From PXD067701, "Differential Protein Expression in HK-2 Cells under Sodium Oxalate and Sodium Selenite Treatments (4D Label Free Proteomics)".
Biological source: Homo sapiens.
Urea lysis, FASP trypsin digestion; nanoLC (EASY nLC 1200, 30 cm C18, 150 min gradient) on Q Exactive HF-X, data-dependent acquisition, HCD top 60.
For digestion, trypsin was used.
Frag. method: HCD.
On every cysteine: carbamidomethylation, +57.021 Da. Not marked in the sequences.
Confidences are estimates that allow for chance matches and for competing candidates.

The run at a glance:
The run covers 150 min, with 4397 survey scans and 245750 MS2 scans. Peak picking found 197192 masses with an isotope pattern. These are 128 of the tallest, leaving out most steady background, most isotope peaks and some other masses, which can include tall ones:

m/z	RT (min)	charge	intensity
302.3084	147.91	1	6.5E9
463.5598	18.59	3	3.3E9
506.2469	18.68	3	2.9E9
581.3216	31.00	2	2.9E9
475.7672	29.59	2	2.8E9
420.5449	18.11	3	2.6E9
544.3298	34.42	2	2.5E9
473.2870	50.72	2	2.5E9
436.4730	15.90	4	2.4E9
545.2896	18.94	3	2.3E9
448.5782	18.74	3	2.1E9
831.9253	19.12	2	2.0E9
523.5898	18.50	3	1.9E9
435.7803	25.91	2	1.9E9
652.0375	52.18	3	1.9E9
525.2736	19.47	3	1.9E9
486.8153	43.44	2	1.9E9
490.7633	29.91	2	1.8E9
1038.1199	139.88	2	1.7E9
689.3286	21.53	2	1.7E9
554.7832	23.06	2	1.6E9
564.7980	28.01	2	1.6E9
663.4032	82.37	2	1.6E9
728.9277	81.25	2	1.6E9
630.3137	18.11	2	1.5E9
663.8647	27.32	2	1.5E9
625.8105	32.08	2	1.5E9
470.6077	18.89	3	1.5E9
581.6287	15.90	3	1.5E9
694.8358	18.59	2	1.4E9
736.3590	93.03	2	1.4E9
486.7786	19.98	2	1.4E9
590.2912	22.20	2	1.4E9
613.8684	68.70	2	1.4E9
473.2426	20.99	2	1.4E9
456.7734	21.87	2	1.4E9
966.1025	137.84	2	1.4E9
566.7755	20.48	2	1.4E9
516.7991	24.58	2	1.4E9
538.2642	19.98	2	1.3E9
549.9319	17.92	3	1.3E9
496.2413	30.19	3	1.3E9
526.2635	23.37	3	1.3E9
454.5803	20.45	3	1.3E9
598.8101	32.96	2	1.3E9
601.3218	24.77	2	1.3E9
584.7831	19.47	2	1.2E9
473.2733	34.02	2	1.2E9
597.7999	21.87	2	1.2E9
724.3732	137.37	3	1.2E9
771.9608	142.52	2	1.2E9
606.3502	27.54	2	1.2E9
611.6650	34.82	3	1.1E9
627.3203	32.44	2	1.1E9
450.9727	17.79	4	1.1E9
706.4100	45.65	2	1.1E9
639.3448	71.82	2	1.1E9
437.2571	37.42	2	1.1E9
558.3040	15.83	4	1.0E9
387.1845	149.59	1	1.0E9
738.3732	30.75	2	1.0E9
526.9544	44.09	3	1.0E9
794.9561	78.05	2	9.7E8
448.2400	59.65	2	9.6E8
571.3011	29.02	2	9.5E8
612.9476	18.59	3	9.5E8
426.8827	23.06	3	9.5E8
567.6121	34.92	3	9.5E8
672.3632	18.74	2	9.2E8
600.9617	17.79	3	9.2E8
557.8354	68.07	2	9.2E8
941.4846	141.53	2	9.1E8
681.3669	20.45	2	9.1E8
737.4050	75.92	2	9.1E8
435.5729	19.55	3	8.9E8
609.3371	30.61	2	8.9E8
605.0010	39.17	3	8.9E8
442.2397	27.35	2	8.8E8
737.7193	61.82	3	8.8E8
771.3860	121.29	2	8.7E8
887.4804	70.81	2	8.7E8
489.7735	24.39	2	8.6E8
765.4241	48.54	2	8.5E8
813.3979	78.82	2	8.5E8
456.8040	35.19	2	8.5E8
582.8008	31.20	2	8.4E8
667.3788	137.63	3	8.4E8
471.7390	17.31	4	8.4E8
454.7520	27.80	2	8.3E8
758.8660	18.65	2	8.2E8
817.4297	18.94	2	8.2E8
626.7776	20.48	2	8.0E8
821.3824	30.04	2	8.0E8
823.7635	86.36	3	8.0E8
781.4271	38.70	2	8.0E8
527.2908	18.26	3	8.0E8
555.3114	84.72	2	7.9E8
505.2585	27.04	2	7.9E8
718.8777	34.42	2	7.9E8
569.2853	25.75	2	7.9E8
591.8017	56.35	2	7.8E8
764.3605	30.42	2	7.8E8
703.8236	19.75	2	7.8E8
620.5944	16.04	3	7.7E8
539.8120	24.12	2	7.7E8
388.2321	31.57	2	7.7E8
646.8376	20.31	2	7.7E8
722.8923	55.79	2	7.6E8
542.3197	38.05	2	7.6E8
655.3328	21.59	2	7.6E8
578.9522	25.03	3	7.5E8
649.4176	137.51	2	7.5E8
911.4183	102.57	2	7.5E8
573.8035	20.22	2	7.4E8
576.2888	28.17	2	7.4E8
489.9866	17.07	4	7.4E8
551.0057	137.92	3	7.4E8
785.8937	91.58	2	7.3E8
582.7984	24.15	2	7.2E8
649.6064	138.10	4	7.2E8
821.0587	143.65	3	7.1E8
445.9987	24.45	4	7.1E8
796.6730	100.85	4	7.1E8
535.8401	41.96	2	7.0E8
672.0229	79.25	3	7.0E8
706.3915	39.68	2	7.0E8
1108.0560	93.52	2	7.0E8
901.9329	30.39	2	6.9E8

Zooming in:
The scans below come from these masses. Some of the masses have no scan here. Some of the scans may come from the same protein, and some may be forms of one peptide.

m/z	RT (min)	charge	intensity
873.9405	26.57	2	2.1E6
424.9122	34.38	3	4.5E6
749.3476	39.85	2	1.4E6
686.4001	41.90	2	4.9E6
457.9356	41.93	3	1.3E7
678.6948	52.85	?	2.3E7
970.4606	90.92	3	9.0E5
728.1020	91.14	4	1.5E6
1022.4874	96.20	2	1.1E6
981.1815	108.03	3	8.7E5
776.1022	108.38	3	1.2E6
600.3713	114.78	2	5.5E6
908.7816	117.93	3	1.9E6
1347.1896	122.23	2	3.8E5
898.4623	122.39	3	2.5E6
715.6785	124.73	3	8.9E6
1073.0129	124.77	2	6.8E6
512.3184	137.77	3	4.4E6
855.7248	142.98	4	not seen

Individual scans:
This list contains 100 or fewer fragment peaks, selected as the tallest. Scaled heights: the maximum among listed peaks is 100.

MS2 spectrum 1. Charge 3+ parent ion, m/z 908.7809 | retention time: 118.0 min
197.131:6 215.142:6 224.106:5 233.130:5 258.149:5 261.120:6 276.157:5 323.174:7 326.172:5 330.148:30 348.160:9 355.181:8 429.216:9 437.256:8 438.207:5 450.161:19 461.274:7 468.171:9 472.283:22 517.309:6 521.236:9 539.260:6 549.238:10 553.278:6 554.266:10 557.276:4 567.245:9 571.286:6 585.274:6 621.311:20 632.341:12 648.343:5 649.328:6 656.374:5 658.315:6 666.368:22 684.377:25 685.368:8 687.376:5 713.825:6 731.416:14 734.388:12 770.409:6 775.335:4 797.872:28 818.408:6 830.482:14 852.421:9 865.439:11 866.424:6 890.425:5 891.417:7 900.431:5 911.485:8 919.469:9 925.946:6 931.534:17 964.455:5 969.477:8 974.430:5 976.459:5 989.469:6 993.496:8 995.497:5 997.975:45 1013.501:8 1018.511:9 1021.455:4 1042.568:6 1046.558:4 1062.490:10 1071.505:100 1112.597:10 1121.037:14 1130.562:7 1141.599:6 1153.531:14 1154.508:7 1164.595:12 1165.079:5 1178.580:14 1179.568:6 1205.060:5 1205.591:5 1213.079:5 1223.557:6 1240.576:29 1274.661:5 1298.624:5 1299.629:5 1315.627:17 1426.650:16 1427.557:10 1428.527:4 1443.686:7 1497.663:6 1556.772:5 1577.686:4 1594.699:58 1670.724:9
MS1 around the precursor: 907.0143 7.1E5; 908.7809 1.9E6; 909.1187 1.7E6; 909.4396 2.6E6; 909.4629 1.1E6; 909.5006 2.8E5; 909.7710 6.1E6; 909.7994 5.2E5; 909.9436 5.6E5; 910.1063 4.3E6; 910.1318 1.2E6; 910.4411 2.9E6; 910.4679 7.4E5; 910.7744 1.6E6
Sequence: QASVGAGIPYSVPAWSCQMICGSGLK
Reliability: 90%
Close rivals: -
Protein: Acetyl-CoA acetyltransferase, cytosolic (ACAT2, Q9BWD1)
Assigned peaks: 258.149 ASV internal; 330.148 PYS-H2O internal; 348.160 PYS internal; 355.181 PAW internal; 461.274 y5; 553.278 b7-H2O; 554.266 b7-NH3; 571.286 b7; 621.311 y6; 666.368 b8-H2O; 684.377 b8; 713.825 y12(2+); 734.388 y7; 797.872 y14(2+); 865.439 y8; 976.459 y9-NH3; 993.496 y9; 1013.501 b11-H2O; 1112.597 b12-H2O; 1130.562 b12; 1153.531 y10; 1223.557 y11-NH3; 1240.576 y11; 1298.624 y25(2+); 1426.650 y12; 1497.663 y13; 1577.686 y14-NH3; 1594.699 y14
Probable second peptide in the scan: EDGPSVFGSFFLQHCVTMNTPVEK (3+, m/z 909.44): 276.157 y2; 472.283 y4; 687.376 y6; 919.469 y8; 1315.627 y11; 1443.686 y12; 1556.772 y13

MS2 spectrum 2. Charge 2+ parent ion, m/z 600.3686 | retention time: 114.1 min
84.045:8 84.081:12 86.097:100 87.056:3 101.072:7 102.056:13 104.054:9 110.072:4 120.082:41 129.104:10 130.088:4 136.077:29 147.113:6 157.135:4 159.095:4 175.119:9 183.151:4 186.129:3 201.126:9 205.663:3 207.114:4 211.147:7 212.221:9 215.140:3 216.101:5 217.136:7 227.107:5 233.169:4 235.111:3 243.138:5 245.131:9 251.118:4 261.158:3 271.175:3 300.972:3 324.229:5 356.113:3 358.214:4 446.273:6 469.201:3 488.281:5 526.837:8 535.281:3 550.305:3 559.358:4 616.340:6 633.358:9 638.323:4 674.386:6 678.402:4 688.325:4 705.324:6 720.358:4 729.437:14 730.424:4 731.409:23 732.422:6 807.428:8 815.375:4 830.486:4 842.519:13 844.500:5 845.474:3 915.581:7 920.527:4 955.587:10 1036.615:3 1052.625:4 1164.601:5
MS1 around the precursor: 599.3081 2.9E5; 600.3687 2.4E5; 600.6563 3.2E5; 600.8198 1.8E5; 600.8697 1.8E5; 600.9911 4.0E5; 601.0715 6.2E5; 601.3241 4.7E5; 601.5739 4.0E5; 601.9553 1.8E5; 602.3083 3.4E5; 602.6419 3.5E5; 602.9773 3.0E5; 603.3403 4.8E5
Sequence: FPLLLQEALR
Reliability: 99%
Close rivals: -
Protein: Kinesin-like protein KIFC3 (KIFC3, Q9BVG8)
Assigned peaks: 84.045 Imm-E-H2O; 86.097 Imm-L/I; 101.072 Imm-Q; 102.056 Imm-E; 120.082 Imm-F; 175.119 y1; 183.151 PL-CO internal; 211.147 PL internal; 217.136 a2; 245.131 b2; 271.175 y2-NH3; 324.229 PLL internal; 358.214 b3; 488.281 y4; 526.837 y9(2+); 616.340 y5; 729.437 y6; 842.519 y7; 955.587 y8

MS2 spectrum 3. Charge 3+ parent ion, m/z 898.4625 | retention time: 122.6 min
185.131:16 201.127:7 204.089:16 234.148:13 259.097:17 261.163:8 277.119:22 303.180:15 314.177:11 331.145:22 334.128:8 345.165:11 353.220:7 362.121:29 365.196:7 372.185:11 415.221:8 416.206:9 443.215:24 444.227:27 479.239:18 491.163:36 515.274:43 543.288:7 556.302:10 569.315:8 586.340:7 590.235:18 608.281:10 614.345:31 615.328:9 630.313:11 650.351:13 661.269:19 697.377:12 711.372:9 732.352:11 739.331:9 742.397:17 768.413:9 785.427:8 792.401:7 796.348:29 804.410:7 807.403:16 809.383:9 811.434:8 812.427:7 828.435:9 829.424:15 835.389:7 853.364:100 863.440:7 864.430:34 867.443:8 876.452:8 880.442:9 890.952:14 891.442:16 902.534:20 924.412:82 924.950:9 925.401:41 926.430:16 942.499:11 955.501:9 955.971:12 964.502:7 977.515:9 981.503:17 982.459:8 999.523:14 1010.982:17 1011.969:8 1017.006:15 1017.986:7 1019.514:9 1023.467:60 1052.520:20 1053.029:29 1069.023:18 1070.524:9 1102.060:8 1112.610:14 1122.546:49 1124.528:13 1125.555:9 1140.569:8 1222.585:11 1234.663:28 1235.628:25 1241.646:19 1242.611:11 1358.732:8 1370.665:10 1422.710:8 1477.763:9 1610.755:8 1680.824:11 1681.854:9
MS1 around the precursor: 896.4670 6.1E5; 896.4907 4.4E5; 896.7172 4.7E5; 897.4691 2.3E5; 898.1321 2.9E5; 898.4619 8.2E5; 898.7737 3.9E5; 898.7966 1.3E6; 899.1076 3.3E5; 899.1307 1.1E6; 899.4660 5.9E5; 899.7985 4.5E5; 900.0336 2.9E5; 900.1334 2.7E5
Sequence: AVCLAVQSIGIGDSSIVVAGGMENMSK
Reliability: 99%
Close rivals: -
Protein: Acetyl-CoA acetyltransferase, cytosolic (ACAT2, Q9BWD1)
Assigned peaks: 234.148 y2; 331.145 b3; 444.227 b4; 479.239 y4; 515.274 b5; 586.340 a6; 608.281 y5; 614.345 b6; 739.331 y6; 742.397 b7; 796.348 y7; 811.434 b8-H2O; 829.424 b8; 853.364 y8; 924.412 y9; 942.499 b9; 981.503 b10-H2O; 999.523 b10; 1023.467 y10; 1112.610 b11; 1122.546 y11; 1125.555 y23(2+); 1235.628 y12

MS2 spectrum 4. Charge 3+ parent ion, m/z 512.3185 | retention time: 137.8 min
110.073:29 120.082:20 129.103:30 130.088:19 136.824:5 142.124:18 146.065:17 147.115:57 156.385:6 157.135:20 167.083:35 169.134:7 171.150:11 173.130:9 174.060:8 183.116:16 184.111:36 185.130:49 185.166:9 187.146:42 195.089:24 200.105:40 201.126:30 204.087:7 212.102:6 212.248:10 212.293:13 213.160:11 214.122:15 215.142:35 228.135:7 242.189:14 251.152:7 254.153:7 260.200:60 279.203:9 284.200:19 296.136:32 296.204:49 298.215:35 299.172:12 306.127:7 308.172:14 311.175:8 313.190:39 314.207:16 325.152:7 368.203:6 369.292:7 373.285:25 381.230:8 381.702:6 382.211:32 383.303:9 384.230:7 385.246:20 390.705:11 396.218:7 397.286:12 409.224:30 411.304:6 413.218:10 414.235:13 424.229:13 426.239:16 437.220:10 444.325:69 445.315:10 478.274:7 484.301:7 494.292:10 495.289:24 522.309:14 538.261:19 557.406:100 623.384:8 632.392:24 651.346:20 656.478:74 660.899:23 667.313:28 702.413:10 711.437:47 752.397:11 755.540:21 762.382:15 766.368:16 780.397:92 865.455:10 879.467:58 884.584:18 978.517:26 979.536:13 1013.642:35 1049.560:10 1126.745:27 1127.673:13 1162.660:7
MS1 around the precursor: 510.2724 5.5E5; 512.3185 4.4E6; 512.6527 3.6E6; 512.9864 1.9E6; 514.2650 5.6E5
Sequence: LTGHLEEVVLALLK
Reliability: 99%
Close rivals: -
Protein: Annexin A1 (ANXA1, P04083)
Assigned peaks: 110.073 Imm-H; 129.103 y1-H2O; 130.088 y1-NH3; 147.115 y1; 157.135 LA-CO internal; 185.130 LA internal; 185.166 VL-CO internal; 187.146 y3(2+); 195.089 GH internal; 213.160 VL internal; 215.142 b2; 242.189 y2-H2O; 251.152 HL internal; 254.153 b3-H2O; 260.200 y2; 279.203 y5(2+); 284.200 VLA internal; 298.215 LAL internal; 308.172 GHL internal; 373.285 y3; 381.230 a4; 381.702 b7-H2O(2+); 390.705 b7(2+); 397.286 VLAL internal; 409.224 b4; 411.304 LALL internal; 437.220 GHLE internal; 444.325 y4; 522.309 b5; 557.406 y5; 623.384 y11-H2O(2+); 632.392 y11(2+); 651.346 b6; 656.478 y6; 660.899 y12(2+); 702.413 y13-H2O(2+); 711.437 y13(2+); 752.397 a7; 755.540 y7; 762.382 b7-H2O; 780.397 b7; 879.467 b8; 884.584 y8; 978.517 b9; 1013.642 y9; 1162.660 b11

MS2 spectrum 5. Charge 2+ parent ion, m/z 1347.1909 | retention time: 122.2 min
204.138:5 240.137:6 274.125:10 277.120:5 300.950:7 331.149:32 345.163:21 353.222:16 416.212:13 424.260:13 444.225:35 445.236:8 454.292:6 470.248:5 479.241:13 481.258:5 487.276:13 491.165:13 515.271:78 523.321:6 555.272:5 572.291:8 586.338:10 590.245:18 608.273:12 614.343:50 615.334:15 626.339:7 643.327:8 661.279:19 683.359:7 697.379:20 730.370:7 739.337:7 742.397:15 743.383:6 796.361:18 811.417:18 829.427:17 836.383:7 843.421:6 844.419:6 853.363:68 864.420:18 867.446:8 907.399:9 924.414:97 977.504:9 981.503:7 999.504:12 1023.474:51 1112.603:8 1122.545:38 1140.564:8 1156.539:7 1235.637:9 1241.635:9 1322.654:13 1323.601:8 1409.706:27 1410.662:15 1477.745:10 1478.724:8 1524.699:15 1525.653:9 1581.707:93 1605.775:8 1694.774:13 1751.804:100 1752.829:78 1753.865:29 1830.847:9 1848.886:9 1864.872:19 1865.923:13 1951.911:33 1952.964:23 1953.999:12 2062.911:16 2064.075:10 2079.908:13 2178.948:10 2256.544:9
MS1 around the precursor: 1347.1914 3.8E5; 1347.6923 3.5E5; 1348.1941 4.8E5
Same neutral mass as scan 3, at another charge and at about the same time. The peaks in common include scan 3's b8, b11, y5, y8, y9, y10, y11 and y12.
Sequence: AVCLAVQSIGIGDSSIVVAGGMENMSK
Reliability: 99%
Close rivals: -
Protein: Acetyl-CoA acetyltransferase, cytosolic (ACAT2, Q9BWD1)
Assigned peaks: 274.125 CL internal; 331.149 b3; 345.163 CLA internal; 444.225 b4; 487.276 a5; 515.271 b5; 586.338 a6; 608.273 y5; 614.343 b6; 742.397 b7; 811.417 b8-H2O; 829.427 b8; 853.363 y8; 924.414 y9; 981.503 b10-H2O; 1023.474 y10; 1112.603 b11; 1122.545 y11; 1235.637 y12; 1322.654 y13; 1409.706 y14; 1524.699 y15; 1581.707 y16; 1751.804 y18; 1951.911 y20

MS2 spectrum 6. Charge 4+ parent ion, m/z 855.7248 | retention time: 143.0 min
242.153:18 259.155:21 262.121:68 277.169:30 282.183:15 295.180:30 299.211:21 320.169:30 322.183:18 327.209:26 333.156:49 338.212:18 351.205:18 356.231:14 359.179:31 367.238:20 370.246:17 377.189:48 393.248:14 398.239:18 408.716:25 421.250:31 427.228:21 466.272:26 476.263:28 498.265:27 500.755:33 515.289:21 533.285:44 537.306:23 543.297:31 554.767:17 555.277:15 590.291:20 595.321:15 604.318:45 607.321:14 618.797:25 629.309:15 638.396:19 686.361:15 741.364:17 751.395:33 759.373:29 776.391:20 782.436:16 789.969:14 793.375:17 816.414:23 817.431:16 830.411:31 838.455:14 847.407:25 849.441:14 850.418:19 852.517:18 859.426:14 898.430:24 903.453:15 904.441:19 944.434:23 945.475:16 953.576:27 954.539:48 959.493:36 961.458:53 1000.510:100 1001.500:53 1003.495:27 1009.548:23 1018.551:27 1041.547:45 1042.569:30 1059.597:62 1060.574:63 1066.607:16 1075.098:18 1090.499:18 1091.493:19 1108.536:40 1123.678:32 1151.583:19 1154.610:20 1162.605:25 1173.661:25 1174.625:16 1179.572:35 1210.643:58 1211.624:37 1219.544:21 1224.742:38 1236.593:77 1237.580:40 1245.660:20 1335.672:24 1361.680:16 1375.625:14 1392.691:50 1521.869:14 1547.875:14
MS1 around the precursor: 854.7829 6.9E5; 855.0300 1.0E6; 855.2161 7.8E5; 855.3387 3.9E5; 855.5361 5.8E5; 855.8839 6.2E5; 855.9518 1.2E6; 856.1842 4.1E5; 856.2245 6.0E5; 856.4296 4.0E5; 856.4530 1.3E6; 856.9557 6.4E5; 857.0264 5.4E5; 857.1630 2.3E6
Sequence: SIFGDALLIEPLDKYPLAPGVPLPSPQDLMGR
Reliability: 90%
Close rivals: -
Protein: 1-phosphatidylinositol 4,5-bisphosphate phosphodiesterase beta-3 (PLCB3, Q01970)
Assigned peaks: 476.263 y4; 500.755 y9(2+); 686.361 b7-H2O; 816.414 y7; 817.431 b8; 838.455 b15(2+); 1009.548 y19-H2O(2+); 1018.551 y19(2+); 1041.547 b10-H2O; 1210.643 y11; 1245.660 y23(2+)

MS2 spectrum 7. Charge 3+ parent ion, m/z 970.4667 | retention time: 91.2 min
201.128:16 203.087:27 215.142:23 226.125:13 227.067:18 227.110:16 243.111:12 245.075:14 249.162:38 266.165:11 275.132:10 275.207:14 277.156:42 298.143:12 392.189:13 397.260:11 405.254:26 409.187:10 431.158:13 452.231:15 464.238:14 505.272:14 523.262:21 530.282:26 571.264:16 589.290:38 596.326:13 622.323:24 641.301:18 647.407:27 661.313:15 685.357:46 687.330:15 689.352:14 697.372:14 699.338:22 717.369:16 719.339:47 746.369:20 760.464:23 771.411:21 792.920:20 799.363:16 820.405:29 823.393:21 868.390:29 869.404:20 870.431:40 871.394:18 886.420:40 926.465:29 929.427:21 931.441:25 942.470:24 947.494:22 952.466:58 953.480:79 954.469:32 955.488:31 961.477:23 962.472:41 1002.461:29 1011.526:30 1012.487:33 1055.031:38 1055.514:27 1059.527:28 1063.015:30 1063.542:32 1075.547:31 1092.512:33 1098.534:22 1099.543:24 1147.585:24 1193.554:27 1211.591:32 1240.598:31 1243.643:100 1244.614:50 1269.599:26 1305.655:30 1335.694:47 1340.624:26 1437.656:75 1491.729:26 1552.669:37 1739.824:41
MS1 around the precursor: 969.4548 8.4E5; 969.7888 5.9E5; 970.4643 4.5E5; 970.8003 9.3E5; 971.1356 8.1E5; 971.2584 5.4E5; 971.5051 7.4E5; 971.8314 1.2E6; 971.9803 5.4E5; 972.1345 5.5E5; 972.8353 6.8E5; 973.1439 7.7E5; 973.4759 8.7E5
Sequence: EDGEGPEATNAVTFDADDDSIIHLLHK
Reliability: 90%
Close rivals: -
Protein: Kinesin-like protein KIFC3 (KIFC3, Q9BVG8)
Assigned peaks: 227.067 b2-H2O; 245.075 b2; 397.260 y3; 647.407 y5; 746.369 y13(2+); 760.464 y6; 870.431 y15(2+); 955.488 y17(2+); 1012.487 y18(2+); 1063.015 y19(2+); 1098.534 y20(2+); 1211.591 y22(2+); 1305.655 y11; 1491.729 y13; 1739.824 y15

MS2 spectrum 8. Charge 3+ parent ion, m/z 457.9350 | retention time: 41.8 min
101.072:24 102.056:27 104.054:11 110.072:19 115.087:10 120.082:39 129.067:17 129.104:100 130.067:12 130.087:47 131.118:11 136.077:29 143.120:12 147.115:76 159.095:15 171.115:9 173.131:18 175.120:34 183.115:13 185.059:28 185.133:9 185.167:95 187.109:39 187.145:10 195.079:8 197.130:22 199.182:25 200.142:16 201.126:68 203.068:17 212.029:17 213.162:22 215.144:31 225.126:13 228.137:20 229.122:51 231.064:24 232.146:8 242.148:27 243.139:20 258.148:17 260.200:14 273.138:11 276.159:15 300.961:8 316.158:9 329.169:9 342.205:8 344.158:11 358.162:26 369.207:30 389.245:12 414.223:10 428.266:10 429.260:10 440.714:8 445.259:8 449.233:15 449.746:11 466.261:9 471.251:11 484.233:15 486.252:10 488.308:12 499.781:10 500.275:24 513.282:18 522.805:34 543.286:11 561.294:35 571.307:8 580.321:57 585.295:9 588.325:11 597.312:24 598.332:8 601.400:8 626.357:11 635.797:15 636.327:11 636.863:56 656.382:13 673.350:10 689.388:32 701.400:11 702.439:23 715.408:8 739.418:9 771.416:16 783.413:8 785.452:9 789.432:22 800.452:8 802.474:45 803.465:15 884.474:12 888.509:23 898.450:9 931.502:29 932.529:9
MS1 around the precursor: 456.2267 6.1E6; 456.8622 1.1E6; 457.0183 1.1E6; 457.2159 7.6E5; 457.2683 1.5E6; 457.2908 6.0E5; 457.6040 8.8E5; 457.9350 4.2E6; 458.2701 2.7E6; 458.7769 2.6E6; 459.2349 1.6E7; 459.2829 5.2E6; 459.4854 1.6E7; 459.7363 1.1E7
Sequence: VLDLELKGDIEK
Reliability: 99%
Close rivals: -
Protein: Annexin A1 (ANXA1, P04083)
Assigned peaks: 102.056 Imm-E; 129.104 y1-H2O; 130.067 y2-NH3(2+); 130.087 y1-NH3; 147.115 y1; 185.167 a2; 213.162 b2; 258.148 y2-H2O; 276.159 y2; 342.205 LDL internal; 358.162 DLE internal; 389.245 y3; 466.261 y8(2+); 471.251 LDLE internal; 522.805 y9(2+); 543.286 y5-H2O; 561.294 y5; 571.307 y10-H2O(2+); 580.321 y10(2+); 636.863 y11(2+); 689.388 y6; 785.452 y7-NH3; 802.474 y7

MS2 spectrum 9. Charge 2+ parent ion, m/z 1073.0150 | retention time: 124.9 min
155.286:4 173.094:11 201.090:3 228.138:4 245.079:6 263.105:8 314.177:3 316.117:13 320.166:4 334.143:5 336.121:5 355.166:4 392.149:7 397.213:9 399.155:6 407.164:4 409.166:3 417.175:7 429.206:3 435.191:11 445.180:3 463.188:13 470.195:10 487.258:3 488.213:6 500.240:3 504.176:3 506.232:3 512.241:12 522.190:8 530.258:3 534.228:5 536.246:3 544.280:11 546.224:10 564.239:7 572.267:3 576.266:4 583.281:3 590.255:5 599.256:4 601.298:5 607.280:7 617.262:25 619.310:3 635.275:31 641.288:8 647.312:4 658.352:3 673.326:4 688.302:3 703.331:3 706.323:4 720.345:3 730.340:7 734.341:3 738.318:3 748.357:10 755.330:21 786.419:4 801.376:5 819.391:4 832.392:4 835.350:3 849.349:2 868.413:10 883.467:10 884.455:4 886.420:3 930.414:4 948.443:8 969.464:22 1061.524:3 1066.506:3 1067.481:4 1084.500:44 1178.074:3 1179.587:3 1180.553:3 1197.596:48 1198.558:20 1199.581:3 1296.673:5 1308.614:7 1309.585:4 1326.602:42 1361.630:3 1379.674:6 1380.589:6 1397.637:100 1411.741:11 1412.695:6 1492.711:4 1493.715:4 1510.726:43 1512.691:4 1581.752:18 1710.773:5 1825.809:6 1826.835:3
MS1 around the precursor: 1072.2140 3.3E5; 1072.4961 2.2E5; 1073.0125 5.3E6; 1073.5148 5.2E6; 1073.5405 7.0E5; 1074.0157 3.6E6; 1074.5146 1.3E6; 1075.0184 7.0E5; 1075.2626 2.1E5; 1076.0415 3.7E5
Sequence: TAFDEAIAELDTLNEDSYK
Reliability: 99%
Close rivals: -
Protein: 14-3-3 protein theta (YWHAQ, P27348)
Assigned peaks: 173.094 b2; 201.090 EA internal; 228.138 LN internal; 245.079 DE internal; 263.105 FD internal; 314.177 EAI internal; 316.117 DEA internal; 320.166 b3; 334.143 AFD internal; 392.149 FDE internal; 397.213 y3; 417.175 b4-H2O; 429.206 DEAI internal; 435.191 b4; 463.188 AFDE internal; 512.241 y4; 534.228 y9-NH3(2+); 546.224 b5-H2O; 564.239 b5; 607.280 a6; 617.262 b6-H2O; 635.275 b6; 641.288 y5; 730.340 b7-H2O; 748.357 b7; 755.330 y6; 801.376 b8-H2O; 819.391 b8; 868.413 y7; 930.414 b9-H2O; 948.443 b9; 969.464 y8; 1061.524 b10; 1067.481 y9-NH3; 1084.500 y9; 1179.587 y10-H2O; 1180.553 y10-NH3; 1197.596 y10; 1308.614 y11-H2O; 1309.585 y11-NH3; 1326.602 y11; 1379.674 y12-H2O; 1397.637 y12; 1492.711 y13-H2O; 1493.715 y13-NH3; 1510.726 y13; 1581.752 y14; 1825.809 y16
Probable second peptide in the scan: DGYADIVDVLNSPLEGPDQK (2+, m/z 1073.04): 336.121 b3; 407.164 b4; 487.258 y4; 522.190 b5; 544.280 y5; 673.326 y6; 734.341 b7; 883.467 y8

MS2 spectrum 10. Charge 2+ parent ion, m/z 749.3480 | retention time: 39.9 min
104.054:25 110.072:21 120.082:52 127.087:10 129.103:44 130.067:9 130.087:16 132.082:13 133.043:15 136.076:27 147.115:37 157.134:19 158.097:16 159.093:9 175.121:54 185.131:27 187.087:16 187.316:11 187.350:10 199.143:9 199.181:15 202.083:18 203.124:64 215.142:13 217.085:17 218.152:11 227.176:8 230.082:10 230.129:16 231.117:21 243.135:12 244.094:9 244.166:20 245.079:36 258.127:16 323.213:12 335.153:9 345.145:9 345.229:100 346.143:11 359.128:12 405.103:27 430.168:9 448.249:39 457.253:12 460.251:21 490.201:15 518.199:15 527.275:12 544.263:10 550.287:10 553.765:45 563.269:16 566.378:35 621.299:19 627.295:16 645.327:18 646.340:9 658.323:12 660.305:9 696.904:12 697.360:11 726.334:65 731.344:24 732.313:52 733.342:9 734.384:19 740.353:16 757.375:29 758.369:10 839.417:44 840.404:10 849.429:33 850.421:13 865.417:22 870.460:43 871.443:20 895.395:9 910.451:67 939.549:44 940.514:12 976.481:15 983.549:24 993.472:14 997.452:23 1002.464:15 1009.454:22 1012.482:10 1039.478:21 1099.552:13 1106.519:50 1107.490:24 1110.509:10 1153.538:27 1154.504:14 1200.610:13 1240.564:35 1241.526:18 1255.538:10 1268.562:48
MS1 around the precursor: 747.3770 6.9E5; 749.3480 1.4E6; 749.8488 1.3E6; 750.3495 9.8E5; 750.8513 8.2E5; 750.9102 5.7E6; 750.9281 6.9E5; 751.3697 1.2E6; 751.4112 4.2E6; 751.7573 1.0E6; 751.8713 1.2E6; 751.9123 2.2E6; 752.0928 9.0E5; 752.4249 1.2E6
Against scan 1, this peptide measures about 1226.64 Da lighter. The peaks in common include that scan's y6, y7, y10 and y11.
Sequence: AWSCQMICGSGLK
Reliability: 80%
Close rivals: -
Protein: Acetyl-CoA acetyltransferase, cytosolic (ACAT2, Q9BWD1), if the peptide is right
Assigned peaks: 104.054 Imm-M; 129.103 y1-H2O; 130.087 y1-NH3; 133.043 Imm-C(cam); 147.115 y1; 159.093 Imm-W; 230.129 a2; 258.127 b2; 621.299 y6; 734.384 y7; 865.417 y8; 993.472 y9; 1153.538 y10; 1240.564 y11

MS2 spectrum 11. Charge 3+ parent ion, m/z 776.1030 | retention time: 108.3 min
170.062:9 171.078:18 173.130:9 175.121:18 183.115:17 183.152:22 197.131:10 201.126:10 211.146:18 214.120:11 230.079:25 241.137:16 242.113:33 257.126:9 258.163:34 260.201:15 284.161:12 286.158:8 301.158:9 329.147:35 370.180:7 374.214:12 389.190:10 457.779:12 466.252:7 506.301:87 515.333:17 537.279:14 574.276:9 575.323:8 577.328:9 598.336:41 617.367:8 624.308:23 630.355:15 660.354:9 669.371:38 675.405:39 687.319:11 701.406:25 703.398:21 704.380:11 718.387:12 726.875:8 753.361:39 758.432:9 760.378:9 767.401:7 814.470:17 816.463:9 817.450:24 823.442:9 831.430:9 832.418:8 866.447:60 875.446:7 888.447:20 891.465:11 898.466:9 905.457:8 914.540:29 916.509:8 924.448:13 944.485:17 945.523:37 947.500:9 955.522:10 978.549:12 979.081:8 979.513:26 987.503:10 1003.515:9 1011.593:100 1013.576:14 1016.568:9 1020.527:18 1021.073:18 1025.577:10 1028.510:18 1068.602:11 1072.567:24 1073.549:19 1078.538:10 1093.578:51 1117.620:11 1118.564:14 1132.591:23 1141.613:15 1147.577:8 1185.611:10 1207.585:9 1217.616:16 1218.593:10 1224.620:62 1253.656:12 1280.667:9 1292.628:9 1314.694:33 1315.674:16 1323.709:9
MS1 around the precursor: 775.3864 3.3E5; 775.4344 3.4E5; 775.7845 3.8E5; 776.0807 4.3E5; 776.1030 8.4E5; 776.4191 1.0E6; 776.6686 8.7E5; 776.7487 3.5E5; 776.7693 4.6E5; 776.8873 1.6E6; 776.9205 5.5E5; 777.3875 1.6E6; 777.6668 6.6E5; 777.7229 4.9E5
Sequence: (+43.01)-AGAQPGVHALQLEPPTVVETLR
Reliability: 30%
Close rivals: -
Protein: 1-phosphatidylinositol 4,5-bisphosphate phosphodiesterase beta-3 (PLCB3, Q01970), if the peptide is right
Assigned peaks: 175.121 y1; 457.779 y8(2+); 506.301 y9(2+); 537.279 b11(2+); 617.367 y5; 624.308 b7; 832.418 b9; 914.540 y8; 978.549 y18(2+); 1011.593 y9; 1073.549 b11; 1315.674 b13

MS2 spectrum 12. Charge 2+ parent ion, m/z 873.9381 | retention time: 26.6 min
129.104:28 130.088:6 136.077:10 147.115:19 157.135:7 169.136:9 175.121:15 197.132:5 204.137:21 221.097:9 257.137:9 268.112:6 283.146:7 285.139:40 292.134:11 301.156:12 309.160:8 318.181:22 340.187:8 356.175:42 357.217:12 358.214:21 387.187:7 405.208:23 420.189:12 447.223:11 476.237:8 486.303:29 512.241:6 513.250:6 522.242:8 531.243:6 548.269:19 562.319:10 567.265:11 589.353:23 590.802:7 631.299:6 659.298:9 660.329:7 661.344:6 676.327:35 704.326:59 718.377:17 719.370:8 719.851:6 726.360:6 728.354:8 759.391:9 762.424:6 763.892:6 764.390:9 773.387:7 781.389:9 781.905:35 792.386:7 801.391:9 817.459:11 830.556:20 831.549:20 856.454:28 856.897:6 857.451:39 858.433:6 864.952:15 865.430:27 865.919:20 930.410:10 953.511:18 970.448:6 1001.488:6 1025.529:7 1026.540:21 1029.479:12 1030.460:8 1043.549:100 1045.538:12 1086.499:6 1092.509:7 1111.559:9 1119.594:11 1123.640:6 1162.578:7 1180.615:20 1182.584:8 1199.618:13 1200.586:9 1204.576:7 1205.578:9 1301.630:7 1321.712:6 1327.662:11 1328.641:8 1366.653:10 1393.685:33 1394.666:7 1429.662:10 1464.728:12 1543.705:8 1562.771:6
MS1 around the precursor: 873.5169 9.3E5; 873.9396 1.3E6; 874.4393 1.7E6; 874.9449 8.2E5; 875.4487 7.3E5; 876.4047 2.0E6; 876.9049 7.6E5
Sequence: YGAQFHPEVGLTENGK
Reliability: 99%
Close rivals: -
Protein: GMP synthase [glutamine-hydrolyzing] (GMPS, P49915)
Assigned peaks: 129.104 y1-H2O; 130.088 y1-NH3; 136.077 Imm-Y; 147.115 y1; 204.137 y2; 292.134 b3; 301.156 y3-NH3; 318.181 y3; 420.189 b4; 447.223 y4; 531.243 y5-NH3; 548.269 y5; 567.265 b5; 590.802 y11(2+); 661.344 y6; 676.327 a6; 704.326 b6; 718.377 y7; 719.370 y13-H2O(2+); 719.851 y13-NH3(2+); 728.354 y13(2+); 763.892 y14(2+); 764.390 y14(2+)+i; 792.386 y15(2+); 865.430 p-NH3(2+); 930.410 b8; 1001.488 a9; 1025.529 y10-H2O; 1029.479 b9; 1043.549 y10; 1086.499 b10; 1162.578 y11-H2O; 1180.615 y11; 1327.662 y12; 1429.662 b13; 1543.705 b14

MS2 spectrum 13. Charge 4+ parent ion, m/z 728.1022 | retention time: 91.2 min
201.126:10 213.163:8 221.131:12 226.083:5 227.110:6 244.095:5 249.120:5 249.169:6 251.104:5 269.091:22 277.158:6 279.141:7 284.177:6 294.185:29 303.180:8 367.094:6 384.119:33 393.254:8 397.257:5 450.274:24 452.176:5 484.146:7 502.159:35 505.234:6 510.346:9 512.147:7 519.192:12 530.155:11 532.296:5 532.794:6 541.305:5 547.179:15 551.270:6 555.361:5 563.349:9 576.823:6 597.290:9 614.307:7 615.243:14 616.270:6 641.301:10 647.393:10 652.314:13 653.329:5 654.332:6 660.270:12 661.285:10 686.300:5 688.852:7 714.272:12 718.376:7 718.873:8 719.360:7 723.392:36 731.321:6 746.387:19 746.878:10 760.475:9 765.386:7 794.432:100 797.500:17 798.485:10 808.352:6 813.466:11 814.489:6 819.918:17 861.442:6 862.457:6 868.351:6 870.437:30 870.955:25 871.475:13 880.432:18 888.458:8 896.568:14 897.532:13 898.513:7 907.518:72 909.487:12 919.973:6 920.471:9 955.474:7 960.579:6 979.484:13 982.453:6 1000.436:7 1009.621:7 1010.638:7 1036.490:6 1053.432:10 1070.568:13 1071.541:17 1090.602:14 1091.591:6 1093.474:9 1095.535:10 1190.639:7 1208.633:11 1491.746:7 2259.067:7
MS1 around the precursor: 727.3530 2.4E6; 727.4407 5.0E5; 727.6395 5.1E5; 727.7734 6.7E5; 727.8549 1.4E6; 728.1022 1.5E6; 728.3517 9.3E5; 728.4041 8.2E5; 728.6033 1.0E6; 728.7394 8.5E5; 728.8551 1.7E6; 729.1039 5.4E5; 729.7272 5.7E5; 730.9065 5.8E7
Same neutral mass as scan 7, at another charge and at about the same time. Shared peaks include scan 7's y3, y5, y6, y13, y13(2+), y15(2+) and y17(2+).
Sequence: EDGEGPEATNAVTFDADDDSIIHLLHK
Reliability: 90%
Close rivals: -
Protein: Kinesin-like protein KIFC3 (KIFC3, Q9BVG8)
Assigned peaks: 284.177 y2; 397.257 y3; 510.346 y4; 647.393 y5; 688.852 y12(2+); 746.387 y13(2+); 760.475 y6; 819.918 y14(2+); 861.442 y15-H2O(2+); 870.437 y15(2+); 919.973 y16(2+); 920.471 y16(2+)+i; 955.474 y17(2+); 1053.432 b11-H2O; 1190.639 y10; 1491.746 y13

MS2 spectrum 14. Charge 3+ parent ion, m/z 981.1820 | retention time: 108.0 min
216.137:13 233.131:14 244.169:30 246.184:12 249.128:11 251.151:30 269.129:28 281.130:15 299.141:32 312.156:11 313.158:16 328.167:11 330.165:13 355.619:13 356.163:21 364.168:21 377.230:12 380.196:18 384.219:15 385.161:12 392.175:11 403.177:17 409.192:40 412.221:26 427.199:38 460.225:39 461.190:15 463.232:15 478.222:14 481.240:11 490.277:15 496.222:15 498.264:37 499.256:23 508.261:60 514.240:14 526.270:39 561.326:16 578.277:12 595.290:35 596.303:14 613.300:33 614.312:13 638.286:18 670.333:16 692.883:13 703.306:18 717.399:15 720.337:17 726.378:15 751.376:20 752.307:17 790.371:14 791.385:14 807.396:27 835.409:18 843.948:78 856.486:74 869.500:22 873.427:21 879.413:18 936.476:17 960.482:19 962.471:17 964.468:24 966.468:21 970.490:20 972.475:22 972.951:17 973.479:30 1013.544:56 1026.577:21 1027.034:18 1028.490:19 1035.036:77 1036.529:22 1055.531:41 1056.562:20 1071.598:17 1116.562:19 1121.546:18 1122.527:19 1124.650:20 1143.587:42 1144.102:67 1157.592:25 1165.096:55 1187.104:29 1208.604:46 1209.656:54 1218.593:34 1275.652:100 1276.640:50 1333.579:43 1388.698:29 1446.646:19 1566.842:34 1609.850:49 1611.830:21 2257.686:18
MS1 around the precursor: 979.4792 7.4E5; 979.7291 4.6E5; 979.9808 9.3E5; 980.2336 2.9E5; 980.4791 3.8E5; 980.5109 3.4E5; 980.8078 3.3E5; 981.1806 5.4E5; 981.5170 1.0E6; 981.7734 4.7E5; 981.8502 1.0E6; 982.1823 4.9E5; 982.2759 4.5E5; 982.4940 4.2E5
Sequence: GGPGSAVSPYPTFNPSSDVAALHK(+43.01)AIMVK
Reliability: 40%
Close rivals: -
Protein: Annexin A1 (ANXA1, P04083), if the peptide is right
Assigned peaks: 246.184 y2; 269.129 b4; 328.167 a5; 356.163 b5; 377.230 y3; 409.192 b6-H2O; 412.221 PGSAV internal; 427.199 b6; 460.225 PTFN internal; 499.256 PGSAVS internal; 508.261 b7-H2O; 526.270 b7; 595.290 b8-H2O; 613.300 b8; 869.500 y7; 873.427 b10; 970.490 b11; 1035.036 y19(2+); 1116.562 y20(2+); 1124.650 y10; 1165.096 y21(2+); 1208.604 y22(2+); 1218.593 b13; 1609.850 y15

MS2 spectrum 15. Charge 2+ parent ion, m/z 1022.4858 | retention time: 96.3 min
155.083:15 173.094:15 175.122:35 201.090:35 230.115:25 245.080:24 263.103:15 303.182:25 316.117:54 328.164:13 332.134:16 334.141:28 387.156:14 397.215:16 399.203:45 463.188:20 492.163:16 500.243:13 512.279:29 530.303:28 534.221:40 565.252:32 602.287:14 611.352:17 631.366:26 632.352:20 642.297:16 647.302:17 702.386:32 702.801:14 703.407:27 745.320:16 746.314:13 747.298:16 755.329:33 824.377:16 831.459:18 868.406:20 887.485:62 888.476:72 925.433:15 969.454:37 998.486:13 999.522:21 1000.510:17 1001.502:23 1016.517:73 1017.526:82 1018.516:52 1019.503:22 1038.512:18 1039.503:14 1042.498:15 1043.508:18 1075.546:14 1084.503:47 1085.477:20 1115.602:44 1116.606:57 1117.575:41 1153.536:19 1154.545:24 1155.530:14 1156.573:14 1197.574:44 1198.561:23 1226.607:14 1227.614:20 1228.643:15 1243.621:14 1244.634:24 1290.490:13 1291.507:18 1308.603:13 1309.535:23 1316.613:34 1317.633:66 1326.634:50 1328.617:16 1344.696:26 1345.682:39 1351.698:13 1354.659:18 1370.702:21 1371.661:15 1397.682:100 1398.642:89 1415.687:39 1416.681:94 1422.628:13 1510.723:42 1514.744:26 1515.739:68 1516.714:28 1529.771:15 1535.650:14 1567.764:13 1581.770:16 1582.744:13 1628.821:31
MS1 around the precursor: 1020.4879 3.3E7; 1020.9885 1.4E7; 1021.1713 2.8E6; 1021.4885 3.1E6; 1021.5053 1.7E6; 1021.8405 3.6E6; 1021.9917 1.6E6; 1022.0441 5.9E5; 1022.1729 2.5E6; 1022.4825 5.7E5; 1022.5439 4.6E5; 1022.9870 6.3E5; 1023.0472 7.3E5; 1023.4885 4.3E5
Relative to scan 9, this peptide measures about 101.06 Da lighter. Recurring here: that scan's y3, y6, y7, y8, y10, y13 and y14. Shifted by that mass: that scan's b4 to 334.141 (b3 here), b5 to 463.188 (b4 here), b6 to 534.221 (b5 here), b7 to 647.302 (b6 here).
Sequence: AFDEAIAELDTLNEDSYK
Reliability: 90%
Close rivals: -
Protein: 14-3-3 protein theta (YWHAQ, P27348)
Assigned peaks: 334.141 b3; 397.215 y3; 463.188 b4; 534.221 b5; 647.302 b6; 755.329 y6; 868.406 y7; 969.454 y8; 1197.574 y10; 1308.603 y11-H2O; 1510.723 y13; 1581.770 y14

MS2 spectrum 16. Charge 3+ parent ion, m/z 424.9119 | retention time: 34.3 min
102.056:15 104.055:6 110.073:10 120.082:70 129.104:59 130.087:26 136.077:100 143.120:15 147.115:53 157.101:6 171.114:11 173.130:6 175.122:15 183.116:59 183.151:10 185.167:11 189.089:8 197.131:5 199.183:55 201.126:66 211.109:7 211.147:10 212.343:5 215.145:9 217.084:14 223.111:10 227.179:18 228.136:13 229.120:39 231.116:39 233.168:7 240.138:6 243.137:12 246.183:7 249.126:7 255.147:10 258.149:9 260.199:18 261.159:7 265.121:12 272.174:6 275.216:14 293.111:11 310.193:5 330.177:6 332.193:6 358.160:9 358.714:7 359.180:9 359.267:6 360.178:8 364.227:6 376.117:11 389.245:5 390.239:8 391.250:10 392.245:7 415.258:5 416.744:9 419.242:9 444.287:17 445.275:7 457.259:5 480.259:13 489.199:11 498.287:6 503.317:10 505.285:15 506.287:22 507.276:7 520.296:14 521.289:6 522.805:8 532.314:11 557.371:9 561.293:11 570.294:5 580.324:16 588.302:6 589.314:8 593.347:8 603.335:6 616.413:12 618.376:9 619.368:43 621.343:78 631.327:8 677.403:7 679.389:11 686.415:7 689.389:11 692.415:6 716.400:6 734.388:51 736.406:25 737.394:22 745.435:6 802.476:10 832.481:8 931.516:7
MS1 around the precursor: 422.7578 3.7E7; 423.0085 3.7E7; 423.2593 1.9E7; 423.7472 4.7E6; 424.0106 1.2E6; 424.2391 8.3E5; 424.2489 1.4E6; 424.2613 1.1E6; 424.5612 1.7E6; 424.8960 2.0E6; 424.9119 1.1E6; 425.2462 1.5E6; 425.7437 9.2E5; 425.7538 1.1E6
Compared with scan 8, this peptide measures about 99.07 Da lighter. Shared peaks include scan 8's y1, y3, y5, y6, y7, y9(2+) and y10(2+).
Sequence: LDLELKGDIEK
Reliability: 99%
Close rivals: -
Protein: Annexin A1 (ANXA1, P04083)
Assigned peaks: 102.056 Imm-E; 129.104 y1-H2O; 130.087 y1-NH3; 147.115 y1; 201.126 a2; 211.109 b2-H2O; 229.120 b2; 258.149 y2-H2O; 389.245 y3; 457.259 y8-H2O(2+); 522.805 y9(2+); 561.293 y5; 580.324 y10(2+); 689.389 y6; 802.476 y7; 931.516 y8

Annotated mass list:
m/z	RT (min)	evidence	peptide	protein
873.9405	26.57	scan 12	YGAQFHPEVGLTENGK	GMPS
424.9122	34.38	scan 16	LDLELKGDIEK	ANXA1
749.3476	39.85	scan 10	AWSCQMICGSGLK (uncertain)	ACAT2, if the peptide is right
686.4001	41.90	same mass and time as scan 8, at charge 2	VLDLELKGDIEK	ANXA1
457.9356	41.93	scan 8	VLDLELKGDIEK	ANXA1
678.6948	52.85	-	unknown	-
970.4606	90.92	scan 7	EDGEGPEATNAVTFDADDDSIIHLLHK	KIFC3
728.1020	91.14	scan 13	EDGEGPEATNAVTFDADDDSIIHLLHK	KIFC3
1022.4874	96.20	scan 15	AFDEAIAELDTLNEDSYK	YWHAQ
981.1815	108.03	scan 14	GGPGSAVSPYPTFNPSSDVAALHK(+43.01)AIMVK (only a guess)	ANXA1, if the peptide is right
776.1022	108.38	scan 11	(+43.01)-AGAQPGVHALQLEPPTVVETLR (only a guess)	PLCB3, if the peptide is right
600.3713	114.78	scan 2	FPLLLQEALR	KIFC3
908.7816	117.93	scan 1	QASVGAGIPYSVPAWSCQMICGSGLK	ACAT2
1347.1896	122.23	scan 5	AVCLAVQSIGIGDSSIVVAGGMENMSK	ACAT2
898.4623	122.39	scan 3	AVCLAVQSIGIGDSSIVVAGGMENMSK	ACAT2
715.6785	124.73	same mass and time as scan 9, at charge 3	TAFDEAIAELDTLNEDSYK	YWHAQ
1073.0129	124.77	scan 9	TAFDEAIAELDTLNEDSYK	YWHAQ
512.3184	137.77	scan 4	LTGHLEEVVLALLK	ANXA1
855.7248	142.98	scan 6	SIFGDALLIEPLDKYPLAPGVPLPSPQDLMGR	PLCB3

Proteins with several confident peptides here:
- Scans 1, 3 and 5: 2 peptides of Acetyl-CoA acetyltransferase, cytosolic (ACAT2, Q9BWD1). These scans cover residues 72-124 of its 397 residues. Scan 10 may belong here too.
- Scans 2, 7 and 13: 2 peptides of Kinesin-like protein KIFC3 (KIFC3, Q9BVG8). These scans cover residues 392-401 and 458-484 of its 833 residues.
- Scans 4, 8 and 16: 3 peptides of Annexin A1 (ANXA1, P04083). These scans cover residues 100-113 and 251-262 of its 346 residues. Scan 14 may belong here too.
- Scans 9 and 15: 2 peptides of 14-3-3 protein theta (YWHAQ, P27348). These scans cover residues 194-212 of its 245 residues.